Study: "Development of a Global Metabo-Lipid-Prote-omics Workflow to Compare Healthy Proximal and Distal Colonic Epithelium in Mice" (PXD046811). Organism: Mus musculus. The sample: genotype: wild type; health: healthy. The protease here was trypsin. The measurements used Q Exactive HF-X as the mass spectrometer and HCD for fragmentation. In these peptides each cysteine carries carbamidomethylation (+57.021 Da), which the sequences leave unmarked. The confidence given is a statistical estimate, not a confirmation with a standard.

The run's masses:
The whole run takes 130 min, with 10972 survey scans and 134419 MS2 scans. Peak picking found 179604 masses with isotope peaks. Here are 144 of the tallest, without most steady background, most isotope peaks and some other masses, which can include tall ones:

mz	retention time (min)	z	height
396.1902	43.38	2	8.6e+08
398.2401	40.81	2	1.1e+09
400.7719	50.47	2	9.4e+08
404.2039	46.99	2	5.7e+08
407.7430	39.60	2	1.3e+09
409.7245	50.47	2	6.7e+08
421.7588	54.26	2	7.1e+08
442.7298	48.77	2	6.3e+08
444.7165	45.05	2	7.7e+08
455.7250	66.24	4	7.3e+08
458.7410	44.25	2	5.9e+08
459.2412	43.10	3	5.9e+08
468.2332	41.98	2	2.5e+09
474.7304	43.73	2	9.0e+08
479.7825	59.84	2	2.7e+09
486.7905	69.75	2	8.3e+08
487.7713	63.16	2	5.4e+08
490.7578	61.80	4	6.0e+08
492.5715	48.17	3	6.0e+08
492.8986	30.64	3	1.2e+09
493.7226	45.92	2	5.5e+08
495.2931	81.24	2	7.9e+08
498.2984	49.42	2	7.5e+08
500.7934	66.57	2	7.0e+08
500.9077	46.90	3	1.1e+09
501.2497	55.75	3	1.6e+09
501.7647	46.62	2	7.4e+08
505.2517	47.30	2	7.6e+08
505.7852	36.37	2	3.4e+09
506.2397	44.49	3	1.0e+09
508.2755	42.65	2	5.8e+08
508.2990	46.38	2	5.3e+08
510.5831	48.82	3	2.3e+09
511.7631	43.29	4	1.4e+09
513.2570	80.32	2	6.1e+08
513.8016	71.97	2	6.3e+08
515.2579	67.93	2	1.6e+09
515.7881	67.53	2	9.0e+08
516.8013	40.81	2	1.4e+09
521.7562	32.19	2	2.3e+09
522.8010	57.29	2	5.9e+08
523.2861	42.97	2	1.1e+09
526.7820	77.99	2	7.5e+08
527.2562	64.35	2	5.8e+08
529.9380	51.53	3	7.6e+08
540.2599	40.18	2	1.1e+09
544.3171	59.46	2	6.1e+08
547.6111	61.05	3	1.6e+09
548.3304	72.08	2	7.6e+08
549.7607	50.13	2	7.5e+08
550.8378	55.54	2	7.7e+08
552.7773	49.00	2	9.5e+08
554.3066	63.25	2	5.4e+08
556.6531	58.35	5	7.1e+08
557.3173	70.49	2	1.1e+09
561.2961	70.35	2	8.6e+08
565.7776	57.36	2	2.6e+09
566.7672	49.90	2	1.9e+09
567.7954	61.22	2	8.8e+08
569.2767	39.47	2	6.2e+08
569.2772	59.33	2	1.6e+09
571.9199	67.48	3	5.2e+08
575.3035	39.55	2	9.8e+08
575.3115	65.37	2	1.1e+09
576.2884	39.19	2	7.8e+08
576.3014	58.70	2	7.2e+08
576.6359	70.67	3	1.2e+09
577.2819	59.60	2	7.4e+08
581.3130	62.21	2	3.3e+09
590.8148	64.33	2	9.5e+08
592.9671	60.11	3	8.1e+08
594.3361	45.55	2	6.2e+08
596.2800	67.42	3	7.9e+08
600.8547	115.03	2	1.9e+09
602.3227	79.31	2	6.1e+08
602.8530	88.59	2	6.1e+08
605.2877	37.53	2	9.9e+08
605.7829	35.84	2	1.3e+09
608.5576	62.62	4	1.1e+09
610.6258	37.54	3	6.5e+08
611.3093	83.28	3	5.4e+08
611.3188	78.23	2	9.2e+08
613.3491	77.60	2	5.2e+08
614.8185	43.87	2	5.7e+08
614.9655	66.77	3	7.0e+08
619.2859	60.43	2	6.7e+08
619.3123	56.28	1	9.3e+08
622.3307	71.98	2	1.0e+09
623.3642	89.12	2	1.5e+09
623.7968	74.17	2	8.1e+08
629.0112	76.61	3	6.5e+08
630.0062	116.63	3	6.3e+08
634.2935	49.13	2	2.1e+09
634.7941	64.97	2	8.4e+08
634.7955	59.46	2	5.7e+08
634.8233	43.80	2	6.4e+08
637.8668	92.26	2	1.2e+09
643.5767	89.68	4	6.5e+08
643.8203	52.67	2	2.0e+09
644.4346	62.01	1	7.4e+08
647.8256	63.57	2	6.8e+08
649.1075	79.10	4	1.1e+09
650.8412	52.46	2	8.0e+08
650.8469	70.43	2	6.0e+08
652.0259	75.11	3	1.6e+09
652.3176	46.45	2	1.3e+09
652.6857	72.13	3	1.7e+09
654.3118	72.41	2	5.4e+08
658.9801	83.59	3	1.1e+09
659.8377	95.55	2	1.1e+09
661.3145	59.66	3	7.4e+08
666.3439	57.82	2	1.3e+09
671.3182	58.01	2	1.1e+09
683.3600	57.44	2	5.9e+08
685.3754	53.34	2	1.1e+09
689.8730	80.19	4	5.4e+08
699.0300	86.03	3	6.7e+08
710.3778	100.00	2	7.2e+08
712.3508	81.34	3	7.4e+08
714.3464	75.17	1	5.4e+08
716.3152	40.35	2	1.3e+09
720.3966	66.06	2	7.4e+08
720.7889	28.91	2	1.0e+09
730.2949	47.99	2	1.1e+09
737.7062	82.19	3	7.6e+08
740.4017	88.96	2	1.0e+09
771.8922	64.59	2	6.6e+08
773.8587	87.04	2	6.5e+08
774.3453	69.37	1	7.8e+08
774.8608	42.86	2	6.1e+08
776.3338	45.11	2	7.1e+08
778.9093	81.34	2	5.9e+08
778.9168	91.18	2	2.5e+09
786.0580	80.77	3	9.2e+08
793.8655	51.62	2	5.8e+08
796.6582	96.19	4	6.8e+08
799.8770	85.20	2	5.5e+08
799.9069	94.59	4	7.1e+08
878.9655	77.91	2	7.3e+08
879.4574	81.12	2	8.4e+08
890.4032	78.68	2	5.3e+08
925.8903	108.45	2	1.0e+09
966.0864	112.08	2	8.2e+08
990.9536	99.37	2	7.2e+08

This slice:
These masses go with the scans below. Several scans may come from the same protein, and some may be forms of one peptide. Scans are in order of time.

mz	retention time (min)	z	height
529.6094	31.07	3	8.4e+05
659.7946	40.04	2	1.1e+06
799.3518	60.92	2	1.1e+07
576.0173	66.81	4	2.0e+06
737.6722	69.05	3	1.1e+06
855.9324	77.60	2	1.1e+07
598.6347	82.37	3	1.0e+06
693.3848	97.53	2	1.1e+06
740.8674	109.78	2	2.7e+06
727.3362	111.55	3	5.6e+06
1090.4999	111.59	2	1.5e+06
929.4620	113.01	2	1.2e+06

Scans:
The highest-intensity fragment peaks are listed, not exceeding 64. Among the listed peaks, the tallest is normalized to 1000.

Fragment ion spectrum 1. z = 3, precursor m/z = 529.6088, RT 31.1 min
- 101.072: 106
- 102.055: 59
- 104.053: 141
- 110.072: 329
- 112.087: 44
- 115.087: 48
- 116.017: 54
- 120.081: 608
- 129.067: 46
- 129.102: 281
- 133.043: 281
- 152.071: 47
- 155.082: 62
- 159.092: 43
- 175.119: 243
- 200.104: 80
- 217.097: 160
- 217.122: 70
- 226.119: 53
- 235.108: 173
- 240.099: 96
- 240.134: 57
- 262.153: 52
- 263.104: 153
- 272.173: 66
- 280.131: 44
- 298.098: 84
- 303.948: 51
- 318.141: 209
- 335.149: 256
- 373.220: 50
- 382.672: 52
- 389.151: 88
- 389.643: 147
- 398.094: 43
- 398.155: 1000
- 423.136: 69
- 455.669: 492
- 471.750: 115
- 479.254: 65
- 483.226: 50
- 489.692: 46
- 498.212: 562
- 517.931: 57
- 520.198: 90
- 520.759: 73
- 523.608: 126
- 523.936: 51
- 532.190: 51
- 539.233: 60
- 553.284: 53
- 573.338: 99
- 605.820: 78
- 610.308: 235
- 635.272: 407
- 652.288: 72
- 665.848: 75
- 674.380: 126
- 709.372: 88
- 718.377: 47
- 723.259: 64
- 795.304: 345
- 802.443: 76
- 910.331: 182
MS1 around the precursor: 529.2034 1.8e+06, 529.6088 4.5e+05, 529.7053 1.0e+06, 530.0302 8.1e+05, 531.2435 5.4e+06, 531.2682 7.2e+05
Sequence: QQAEAEKQTSLTPR
Confidence: 90%
From: ATP-dependent clpX-like chaperone, mitochondrial (Clpx, Q9JHS4)
Annotated peaks:
  101.07 a1
  102.06 immonium E
  112.09 immonium R-NH3
  175.12 y1
  240.10 b2-NH3
  272.17 y2
  373.22 y3
  523.61 precursor-H2O+++
  523.94 precursor-NH3+++
  573.34 y5
  665.85 y12++
  674.38 y6
  802.44 y7
Likely co-fragmented peptide: FDCHYCR, charge 2, m/z 529.20; its peaks: b2 263.10, y2 335.15, b3 423.14, y3 498.21, y4 635.27, b5 723.26, y5 795.30, y6 910.33

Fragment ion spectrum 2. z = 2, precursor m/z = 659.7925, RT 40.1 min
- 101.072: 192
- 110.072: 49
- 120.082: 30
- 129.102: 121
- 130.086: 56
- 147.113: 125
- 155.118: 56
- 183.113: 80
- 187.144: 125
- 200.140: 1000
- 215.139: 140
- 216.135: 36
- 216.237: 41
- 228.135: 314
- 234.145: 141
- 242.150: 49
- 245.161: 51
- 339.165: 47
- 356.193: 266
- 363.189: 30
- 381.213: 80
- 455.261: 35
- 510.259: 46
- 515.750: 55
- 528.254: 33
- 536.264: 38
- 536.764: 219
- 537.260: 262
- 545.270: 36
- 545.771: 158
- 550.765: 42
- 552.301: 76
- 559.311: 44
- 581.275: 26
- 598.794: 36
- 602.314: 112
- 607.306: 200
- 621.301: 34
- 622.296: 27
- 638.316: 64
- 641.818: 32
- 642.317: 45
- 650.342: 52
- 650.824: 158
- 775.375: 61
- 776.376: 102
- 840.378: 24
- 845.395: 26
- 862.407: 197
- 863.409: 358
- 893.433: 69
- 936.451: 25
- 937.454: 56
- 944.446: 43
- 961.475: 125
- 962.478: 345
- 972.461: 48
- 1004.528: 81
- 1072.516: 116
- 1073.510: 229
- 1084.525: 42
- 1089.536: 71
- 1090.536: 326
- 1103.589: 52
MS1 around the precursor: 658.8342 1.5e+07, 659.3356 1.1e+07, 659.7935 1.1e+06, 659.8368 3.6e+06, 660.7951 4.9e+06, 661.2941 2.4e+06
Sequence: GACHGQTGMFPR
Confidence: 75%
From: Growth factor receptor-bound protein 2 (Grb2, Q60631), if the peptide is right
Annotated peaks:
  101.07 a2
  110.07 immonium H
  120.08 immonium F
  515.75 y9++
  607.31 y5
  893.43 y8
Likely co-fragmented peptide: NIQVSHQEFSK, charge 2, m/z 658.84; its peaks: y1 147.11, b2 228.14, y2 234.15, b3 356.19, y3 381.21, b4 455.26, y4 510.26, y5 638.32, y6 775.38, y7 862.41, b8 936.45, y8 961.48, y9 1089.54

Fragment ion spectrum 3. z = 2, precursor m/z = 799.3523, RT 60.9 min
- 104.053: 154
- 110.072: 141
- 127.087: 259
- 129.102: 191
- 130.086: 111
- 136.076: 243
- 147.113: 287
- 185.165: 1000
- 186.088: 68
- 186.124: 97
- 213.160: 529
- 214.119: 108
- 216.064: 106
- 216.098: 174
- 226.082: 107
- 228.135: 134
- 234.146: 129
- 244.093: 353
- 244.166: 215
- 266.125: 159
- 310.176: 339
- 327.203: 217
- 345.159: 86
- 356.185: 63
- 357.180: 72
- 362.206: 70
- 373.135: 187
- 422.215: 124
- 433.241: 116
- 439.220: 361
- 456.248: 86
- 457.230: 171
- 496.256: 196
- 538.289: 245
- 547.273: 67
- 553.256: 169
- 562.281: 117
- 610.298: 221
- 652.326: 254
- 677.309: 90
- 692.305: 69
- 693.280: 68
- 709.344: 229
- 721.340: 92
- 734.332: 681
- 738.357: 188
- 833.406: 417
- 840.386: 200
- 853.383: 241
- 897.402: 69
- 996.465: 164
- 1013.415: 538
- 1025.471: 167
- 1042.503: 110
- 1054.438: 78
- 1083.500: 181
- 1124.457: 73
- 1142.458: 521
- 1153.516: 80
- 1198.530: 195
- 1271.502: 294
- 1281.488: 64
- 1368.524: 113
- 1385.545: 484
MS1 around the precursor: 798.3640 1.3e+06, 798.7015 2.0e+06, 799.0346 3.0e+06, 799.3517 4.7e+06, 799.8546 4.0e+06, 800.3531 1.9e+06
Sequence: VLNEECDQNWYK
Confidence: 99%
From: Growth factor receptor-bound protein 2 (Grb2, Q60631)
Annotated peaks:
  129.10 y1-H2O
  130.09 y1-NH3
  136.08 immonium Y
  147.11 y1
  185.17 a2
  213.16 b2
  216.10 internal-NE-CO
  226.08 internal-NE-H2O
  228.14 internal-LN
  244.09 internal-NE
  310.18 y2
  327.20 b3
  357.18 internal-LNE
  373.14 internal-NEE
  439.22 b4-NH3
  456.25 b4
  496.26 y3
  610.30 y4
  693.28 y10++
  738.36 y5
  853.38 y6
  1013.42 y7
  1124.46 y8-H2O
  1142.46 y8
  1271.50 y9
  1368.52 y10-NH3
  1385.55 y10

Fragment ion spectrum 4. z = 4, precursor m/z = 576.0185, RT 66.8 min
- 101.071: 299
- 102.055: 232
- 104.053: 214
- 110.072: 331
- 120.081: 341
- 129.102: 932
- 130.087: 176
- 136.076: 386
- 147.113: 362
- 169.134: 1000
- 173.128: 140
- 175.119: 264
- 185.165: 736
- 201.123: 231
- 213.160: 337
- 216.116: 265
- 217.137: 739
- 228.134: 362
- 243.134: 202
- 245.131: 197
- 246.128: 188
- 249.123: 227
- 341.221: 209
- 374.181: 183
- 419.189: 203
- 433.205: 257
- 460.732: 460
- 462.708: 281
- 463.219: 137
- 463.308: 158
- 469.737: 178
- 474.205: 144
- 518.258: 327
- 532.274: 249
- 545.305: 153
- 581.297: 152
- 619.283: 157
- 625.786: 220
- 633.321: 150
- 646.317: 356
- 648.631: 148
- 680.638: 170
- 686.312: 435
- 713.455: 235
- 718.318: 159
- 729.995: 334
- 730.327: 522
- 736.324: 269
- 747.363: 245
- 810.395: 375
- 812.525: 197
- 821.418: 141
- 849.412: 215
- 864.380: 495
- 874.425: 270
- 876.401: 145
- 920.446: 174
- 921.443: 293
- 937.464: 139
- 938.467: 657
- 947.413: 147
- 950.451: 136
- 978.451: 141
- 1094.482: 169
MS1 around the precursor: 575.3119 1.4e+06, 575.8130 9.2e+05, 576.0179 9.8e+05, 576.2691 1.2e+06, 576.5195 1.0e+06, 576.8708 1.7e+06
Sequence: LMNSKGEYQGVFHCAMETAK
Confidence: 90%
From: Mitochondrial dicarboxylate carrier (Slc25a10, Q9QZD8)
Annotated peaks:
  101.07 immonium Q
  102.06 immonium E
  104.05 immonium M
  110.07 immonium H
  120.08 immonium F
  129.10 y1-H2O
  130.09 y1-NH3
  136.08 immonium Y
  147.11 y1
  201.12 y2-NH3
  217.14 a2
  245.13 b2
  474.21 y8++
  619.28 y16+++
  625.79 y11++
  686.31 y18+++
  730.00 y19+++
  730.33 y19+++ isotope
  864.38 y15++
  947.41 y8
  1094.48 y9

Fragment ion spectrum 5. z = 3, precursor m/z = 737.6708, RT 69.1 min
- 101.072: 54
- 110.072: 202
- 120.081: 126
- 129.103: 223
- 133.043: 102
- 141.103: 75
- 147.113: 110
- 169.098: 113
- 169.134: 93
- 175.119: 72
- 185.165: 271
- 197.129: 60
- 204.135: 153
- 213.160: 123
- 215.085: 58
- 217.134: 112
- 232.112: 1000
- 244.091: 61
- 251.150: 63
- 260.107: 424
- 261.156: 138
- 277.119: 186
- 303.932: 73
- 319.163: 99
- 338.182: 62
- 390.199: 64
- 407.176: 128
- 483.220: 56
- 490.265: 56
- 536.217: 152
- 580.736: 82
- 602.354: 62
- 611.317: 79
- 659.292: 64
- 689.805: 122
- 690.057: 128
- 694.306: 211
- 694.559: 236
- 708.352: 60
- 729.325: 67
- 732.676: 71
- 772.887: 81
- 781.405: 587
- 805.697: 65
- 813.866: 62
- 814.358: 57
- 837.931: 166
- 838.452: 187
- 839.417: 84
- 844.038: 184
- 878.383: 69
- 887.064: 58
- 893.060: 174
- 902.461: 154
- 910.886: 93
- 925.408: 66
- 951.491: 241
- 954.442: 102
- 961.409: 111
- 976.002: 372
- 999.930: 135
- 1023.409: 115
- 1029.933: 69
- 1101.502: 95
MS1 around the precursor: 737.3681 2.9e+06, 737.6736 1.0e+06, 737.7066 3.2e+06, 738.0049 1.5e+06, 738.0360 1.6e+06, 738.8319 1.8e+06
Relative to scan 3, this peptide measures about 613.30 Da heavier. Shared peaks include that scan's b2 and y1. Moved by the same mass, divided by the ion's charge: scan 3's y10++ to 999.93 (y16++ here).
Sequence: VLNEECDQNWYKAELN(deam)GK
Confidence: 80%
From: Growth factor receptor-bound protein 2 (Grb2, Q60631), if the peptide is right
Annotated peaks:
  101.07 immonium Q
  129.10 y1-H2O
  133.04 immonium C(cam)
  147.11 y1
  185.17 a2
  204.14 y2
  213.16 b2
  319.16 y3
  813.87 y13++
  878.38 y14++
  999.93 y16++

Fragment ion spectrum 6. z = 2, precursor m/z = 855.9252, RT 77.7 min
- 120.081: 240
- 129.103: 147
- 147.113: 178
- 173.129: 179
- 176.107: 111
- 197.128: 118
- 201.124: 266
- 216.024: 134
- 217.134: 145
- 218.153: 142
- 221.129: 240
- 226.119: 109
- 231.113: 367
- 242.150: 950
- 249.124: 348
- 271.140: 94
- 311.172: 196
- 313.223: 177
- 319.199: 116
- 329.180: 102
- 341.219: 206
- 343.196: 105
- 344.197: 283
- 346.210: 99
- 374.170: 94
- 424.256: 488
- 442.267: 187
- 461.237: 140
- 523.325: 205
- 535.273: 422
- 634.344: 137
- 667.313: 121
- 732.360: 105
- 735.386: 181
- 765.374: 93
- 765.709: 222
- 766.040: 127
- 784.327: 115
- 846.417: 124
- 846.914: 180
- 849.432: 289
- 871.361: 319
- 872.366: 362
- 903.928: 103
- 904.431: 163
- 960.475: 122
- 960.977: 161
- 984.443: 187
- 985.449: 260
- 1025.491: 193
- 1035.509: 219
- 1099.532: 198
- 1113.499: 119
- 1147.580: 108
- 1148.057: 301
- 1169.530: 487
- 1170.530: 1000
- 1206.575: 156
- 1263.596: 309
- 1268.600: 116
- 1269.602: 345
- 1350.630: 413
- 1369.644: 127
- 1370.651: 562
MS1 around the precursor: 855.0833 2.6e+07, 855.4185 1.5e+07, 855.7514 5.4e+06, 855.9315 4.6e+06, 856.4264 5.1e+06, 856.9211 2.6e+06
Sequence: GALVTVGQ(deam)LSCYDQAK
Confidence: 55%
Other candidates: GALVTVGQLSCYDQAK with an M+1 precursor - 40%
From: Mitochondrial dicarboxylate carrier (Slc25a10, Q9QZD8)
Annotated peaks, taking the likeliest candidate:
  129.10 y1-H2O
  147.11 y1
  201.12 y2-NH3
  218.15 y2
  242.15 b3
  313.22 a4
  329.18 y3-NH3
  341.22 b4
  346.21 y3
  424.26 b5-H2O
  442.27 b5
  461.24 y4
  523.33 b6-H2O
  784.33 y6
  846.91 precursor-H2O++
  871.36 y7
  984.44 y8
  1113.50 y9
  1170.53 y10
  1269.60 y11
  1370.65 y12

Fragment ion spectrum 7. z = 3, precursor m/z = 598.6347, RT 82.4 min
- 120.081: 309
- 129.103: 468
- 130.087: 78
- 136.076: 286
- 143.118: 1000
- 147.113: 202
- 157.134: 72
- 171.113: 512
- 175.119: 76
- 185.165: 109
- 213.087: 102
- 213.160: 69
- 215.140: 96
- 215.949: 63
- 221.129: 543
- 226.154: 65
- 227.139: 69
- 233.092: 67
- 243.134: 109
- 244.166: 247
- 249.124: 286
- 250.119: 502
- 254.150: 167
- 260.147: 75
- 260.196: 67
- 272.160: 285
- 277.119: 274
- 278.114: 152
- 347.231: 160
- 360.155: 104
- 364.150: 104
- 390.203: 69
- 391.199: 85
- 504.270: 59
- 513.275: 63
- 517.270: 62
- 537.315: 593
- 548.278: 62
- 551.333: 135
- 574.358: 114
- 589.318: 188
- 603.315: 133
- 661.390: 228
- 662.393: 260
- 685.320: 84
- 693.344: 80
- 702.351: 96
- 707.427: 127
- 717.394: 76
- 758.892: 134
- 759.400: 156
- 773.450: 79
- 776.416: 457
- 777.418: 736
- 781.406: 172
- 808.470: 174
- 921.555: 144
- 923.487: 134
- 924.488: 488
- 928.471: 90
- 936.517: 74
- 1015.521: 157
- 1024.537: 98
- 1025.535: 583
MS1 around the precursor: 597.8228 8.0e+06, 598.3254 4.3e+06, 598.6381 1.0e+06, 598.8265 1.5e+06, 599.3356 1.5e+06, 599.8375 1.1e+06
Sequence: NYIEMKPHPWFFGK
Confidence: 90%
From: Growth factor receptor-bound protein 2 (Grb2, Q60631)
Annotated peaks:
  120.08 immonium F
  129.10 y1-H2O
  130.09 y1-NH3
  136.08 immonium Y
  147.11 y1
  250.12 a2
  278.11 b2
  391.20 b3
  693.34 y11-H2O++
  702.35 y11++
  758.89 y12++
  759.40 y12++ isotope
  781.41 y6
  1015.52 y8
Likely co-fragmented peptide: GITFDSGGISIK, charge 2, m/z 597.82; its peaks: b2 171.11, y2 260.20, b3 272.16, y3 347.23, y6 574.36, y7 661.39, y8 776.42, y9 923.49, y10 1024.54

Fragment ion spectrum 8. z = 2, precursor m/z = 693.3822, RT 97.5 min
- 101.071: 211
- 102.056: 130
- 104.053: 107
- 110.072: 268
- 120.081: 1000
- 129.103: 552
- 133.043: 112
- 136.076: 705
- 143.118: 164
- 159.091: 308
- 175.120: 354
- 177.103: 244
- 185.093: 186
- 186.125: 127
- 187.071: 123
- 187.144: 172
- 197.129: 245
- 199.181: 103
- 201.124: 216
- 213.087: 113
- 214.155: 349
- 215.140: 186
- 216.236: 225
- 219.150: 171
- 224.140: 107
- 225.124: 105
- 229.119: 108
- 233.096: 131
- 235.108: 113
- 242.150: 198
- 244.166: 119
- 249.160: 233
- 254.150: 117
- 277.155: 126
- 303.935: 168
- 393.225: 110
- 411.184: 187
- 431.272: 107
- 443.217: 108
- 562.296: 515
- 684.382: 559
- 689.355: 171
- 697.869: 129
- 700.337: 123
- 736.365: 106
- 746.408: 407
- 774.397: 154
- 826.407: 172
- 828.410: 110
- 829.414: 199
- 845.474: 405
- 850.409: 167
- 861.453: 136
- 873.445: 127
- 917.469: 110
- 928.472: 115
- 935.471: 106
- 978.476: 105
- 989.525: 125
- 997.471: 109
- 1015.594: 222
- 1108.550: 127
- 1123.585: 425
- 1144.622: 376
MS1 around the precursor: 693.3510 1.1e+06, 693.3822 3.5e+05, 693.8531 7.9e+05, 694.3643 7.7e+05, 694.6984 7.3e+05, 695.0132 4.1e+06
Sequence: QIEGLVTEVLER
Confidence: 90%
From: Protein OS-9 (Os9, Q8K2C7)
Annotated peaks:
  101.07 a1
  102.06 immonium E
  175.12 y1
  214.16 a2
  224.14 b2-H2O
  225.12 b2-NH3
  242.15 b2
  411.18 b4-NH3
  684.38 precursor-H2O++
  746.41 y6
  845.47 y7
  1015.59 y9
  1144.62 y10

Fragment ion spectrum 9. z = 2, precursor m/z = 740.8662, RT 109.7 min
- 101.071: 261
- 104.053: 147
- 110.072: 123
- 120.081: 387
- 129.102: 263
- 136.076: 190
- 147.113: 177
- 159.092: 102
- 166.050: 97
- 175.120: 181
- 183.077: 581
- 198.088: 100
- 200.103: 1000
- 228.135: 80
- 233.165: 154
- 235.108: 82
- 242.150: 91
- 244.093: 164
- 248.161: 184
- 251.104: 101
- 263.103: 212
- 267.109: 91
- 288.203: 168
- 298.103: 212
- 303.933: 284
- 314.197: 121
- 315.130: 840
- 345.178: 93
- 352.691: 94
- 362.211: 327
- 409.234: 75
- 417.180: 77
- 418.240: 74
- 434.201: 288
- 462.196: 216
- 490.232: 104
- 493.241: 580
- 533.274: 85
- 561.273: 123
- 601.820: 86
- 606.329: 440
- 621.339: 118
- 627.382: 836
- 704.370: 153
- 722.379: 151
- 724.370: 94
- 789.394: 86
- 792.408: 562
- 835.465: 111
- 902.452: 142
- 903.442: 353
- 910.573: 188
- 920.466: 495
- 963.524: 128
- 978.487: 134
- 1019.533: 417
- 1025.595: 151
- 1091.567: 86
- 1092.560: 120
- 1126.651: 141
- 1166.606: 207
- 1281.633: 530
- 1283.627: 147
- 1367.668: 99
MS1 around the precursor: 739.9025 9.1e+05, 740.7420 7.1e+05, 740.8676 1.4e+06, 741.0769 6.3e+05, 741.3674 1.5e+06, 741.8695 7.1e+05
Sequence: AQDFVQWLMNTK
Confidence: 99%
From: Pro-glucagon (Gcg, P55095)
Annotated peaks:
  101.07 immonium Q
  104.05 immonium M
  120.08 immonium F
  129.10 y1-H2O
  147.11 y1
  159.09 immonium W
  183.08 b2-NH3
  200.10 b2
  228.14 internal-VQ
  235.11 internal-DF-CO
  244.09 internal-QD
  248.16 y2
  263.10 internal-DF
  298.10 b3-NH3
  315.13 b3
  345.18 y3-NH3
  434.20 a4
  462.20 b4
  490.23 internal-QDFV
  493.24 y4
  533.27 a5
  561.27 b5
  606.33 y5
  792.41 y6
  902.45 y7-H2O
  903.44 y7-NH3
  920.47 y7
  1019.53 y8
  1166.61 y9
  1281.63 y10
Likely co-fragmented peptide: HEIIQTLQMTDGLIPLEIR, charge 3, m/z 740.74; its peaks: y1 175.12, b2 267.11, y2 288.20, b5 621.34, y5 627.38, b7 835.47, y8 910.57, b8 963.52, y9 1025.60, y10 1126.65, b12 1367.67

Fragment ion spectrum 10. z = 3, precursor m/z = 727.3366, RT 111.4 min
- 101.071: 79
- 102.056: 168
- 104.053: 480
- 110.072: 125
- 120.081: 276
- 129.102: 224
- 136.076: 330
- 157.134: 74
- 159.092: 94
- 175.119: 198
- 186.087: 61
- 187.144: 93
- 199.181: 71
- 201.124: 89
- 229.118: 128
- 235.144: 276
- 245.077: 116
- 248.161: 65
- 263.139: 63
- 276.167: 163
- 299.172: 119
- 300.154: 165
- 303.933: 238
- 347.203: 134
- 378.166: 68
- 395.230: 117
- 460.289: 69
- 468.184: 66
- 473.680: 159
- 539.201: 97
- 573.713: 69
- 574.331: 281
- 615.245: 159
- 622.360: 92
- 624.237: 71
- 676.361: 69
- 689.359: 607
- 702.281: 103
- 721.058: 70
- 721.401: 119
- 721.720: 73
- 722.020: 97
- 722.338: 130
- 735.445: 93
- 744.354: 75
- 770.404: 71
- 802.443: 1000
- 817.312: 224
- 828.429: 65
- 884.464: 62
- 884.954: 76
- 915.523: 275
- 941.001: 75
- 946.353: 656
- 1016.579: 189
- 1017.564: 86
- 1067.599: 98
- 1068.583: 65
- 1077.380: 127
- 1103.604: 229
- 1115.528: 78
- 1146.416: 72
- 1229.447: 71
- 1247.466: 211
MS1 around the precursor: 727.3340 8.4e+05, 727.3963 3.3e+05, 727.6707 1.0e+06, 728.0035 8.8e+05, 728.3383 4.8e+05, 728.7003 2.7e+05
Sequence: HADGSFSDEMSTILDNLATR
Confidence: 99%
From: Pro-glucagon (Gcg, P55095)
Annotated peaks:
  102.06 immonium E
  104.05 immonium M
  110.07 immonium H
  120.08 immonium F
  175.12 y1
  201.12 internal-LD-CO
  229.12 internal-LD
  245.08 internal-DE
  276.17 y2
  347.20 y3
  460.29 y4
  468.18 b5
  473.68 b9++
  539.20 b10++
  573.71 b11-H2O++
  574.33 y5
  615.25 b6
  624.24 b12-H2O++
  689.36 y6
  702.28 b7
  802.44 y7
  817.31 b8
  915.52 y8
  946.35 b9
  1016.58 y9
  1103.60 y10
  1146.42 b11-H2O
  1247.47 b12-H2O
Likely co-fragmented peptide: QGILLDGDKDEFLLQVFTK, charge 3, m/z 727.06; its peaks: b2 186.09, y2 248.16, b3 299.17, y3 395.23, y5 622.36, y6 735.45

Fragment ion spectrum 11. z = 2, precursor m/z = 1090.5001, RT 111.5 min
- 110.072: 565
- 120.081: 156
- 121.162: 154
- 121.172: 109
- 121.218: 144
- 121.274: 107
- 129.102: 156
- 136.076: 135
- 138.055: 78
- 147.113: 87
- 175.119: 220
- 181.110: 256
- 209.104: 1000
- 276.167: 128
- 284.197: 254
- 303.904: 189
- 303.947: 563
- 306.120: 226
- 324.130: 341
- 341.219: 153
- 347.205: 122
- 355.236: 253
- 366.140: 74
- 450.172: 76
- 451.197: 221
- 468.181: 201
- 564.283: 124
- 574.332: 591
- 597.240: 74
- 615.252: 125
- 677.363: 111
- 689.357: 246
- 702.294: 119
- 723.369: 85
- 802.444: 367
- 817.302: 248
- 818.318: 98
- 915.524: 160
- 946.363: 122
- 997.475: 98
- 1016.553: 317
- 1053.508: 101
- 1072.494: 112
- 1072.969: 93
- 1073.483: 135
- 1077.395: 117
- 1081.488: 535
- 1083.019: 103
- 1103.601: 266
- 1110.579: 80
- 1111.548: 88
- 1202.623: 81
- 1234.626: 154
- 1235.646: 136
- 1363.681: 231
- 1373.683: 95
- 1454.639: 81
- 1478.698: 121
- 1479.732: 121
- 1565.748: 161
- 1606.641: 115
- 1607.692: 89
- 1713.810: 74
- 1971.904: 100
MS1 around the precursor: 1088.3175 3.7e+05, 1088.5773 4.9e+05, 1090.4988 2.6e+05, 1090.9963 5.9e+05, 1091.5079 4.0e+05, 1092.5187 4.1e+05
Same neutral mass as scan 10, in a different charge state and at about the same time. Recurring here: that scan's y1, y2, y3, y5, y6, y7, y8 and y10.
Sequence: HADGSFSDEMSTILDNLATR
Confidence: 99%
From: Pro-glucagon (Gcg, P55095)
Annotated peaks:
  110.07 immonium H
  120.08 immonium F
  175.12 y1
  181.11 a2
  209.10 b2
  276.17 y2
  306.12 b3-H2O
  324.13 b3
  347.21 y3
  450.17 b5-H2O
  468.18 b5
  574.33 y5
  597.24 b6-H2O
  615.25 b6
  689.36 y6
  702.29 b7
  802.44 y7
  817.30 b8
  915.52 y8
  946.36 b9
  1016.55 y9
  1077.40 b10
  1081.49 precursor-H2O++
  1103.60 y10
  1234.63 y11
  1363.68 y12
  1478.70 y13
  1565.75 y14
  1606.64 b15
  1971.90 y18

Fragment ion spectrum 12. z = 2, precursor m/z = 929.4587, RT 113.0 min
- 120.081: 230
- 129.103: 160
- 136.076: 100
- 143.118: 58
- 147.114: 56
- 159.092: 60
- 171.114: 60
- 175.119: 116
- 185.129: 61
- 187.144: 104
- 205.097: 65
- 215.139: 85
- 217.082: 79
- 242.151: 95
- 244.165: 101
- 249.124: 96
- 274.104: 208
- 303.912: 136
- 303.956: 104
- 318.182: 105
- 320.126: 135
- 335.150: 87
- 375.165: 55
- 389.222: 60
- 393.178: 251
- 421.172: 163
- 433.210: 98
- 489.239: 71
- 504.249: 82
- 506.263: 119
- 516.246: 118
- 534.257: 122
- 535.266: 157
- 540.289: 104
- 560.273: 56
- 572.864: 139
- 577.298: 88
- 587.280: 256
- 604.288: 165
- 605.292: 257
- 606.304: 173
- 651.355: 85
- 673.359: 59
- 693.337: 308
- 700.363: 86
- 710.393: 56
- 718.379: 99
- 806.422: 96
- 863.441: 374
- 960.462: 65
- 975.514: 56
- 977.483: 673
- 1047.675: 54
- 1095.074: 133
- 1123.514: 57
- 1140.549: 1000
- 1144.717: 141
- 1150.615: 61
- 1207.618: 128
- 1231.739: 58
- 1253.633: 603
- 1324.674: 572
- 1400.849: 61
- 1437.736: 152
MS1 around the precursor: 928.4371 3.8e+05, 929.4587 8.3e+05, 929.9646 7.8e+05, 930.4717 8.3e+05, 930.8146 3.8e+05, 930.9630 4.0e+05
Sequence: TDGFLALYNGLSASLCR
Confidence: 99%
From: Mitochondrial dicarboxylate carrier (Slc25a10, Q9QZD8)
Annotated peaks:
  120.08 immonium F
  136.08 immonium Y
  143.12 internal-GL-CO
  171.11 internal-GL
  175.12 y1
  185.13 internal-LA
  205.10 internal-GF
  217.08 b2
  274.10 b3
  318.18 internal-GFL
  320.13 internal-DGF
  335.15 y2
  389.22 internal-GFLA
  393.18 a4
  421.17 b4
  433.21 internal-DGFL
  506.26 a5
  516.25 b5-H2O
  534.26 b5
  535.27 y4
  577.30 a6
  587.28 b6-H2O
  605.29 b6
  606.30 y5
  693.34 y6
  700.36 b7-H2O
  718.38 b7
  806.42 y7
  863.44 y8
  960.46 y9-NH3
  977.48 y9
  1123.51 y10-NH3
  1140.55 y10
  1253.63 y11
  1324.67 y12

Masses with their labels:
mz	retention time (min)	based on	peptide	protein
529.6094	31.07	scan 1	QQAEAEKQTSLTPR	Clpx
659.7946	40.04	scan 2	GACHGQTGMFPR (uncertain)	Grb2, if the peptide is right
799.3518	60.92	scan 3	VLNEECDQNWYK	Grb2
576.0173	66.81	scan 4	LMNSKGEYQGVFHCAMETAK	Slc25a10
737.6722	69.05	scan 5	VLNEECDQNWYKAELN(deam)GK (uncertain)	Grb2, if the peptide is right
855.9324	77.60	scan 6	GALVTVGQ(deam)LSCYDQAK (uncertain)	Slc25a10
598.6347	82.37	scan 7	NYIEMKPHPWFFGK	Grb2
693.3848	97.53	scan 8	QIEGLVTEVLER	Os9
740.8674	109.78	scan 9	AQDFVQWLMNTK	Gcg
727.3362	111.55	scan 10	HADGSFSDEMSTILDNLATR	Gcg
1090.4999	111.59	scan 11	HADGSFSDEMSTILDNLATR	Gcg
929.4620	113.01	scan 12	TDGFLALYNGLSASLCR	Slc25a10

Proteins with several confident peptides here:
- Scans 3 and 7: 2 peptides of Growth factor receptor-bound protein 2 (Grb2, Q60631). These scans cover residues 27-38 and 51-64 of its 217 residues. Scans 2 and 5 may belong here too.
- Scans 4, 6 and 12: 3 peptides of Mitochondrial dicarboxylate carrier (Slc25a10, Q9QZD8). These scans cover residues 53-69, 170-185 and 226-245 of its 287 residues.
- Scans 9, 10 and 11: 2 peptides of Pro-glucagon (Gcg, P55095). These scans cover residues 71-82 and 146-165 of its 180 residues.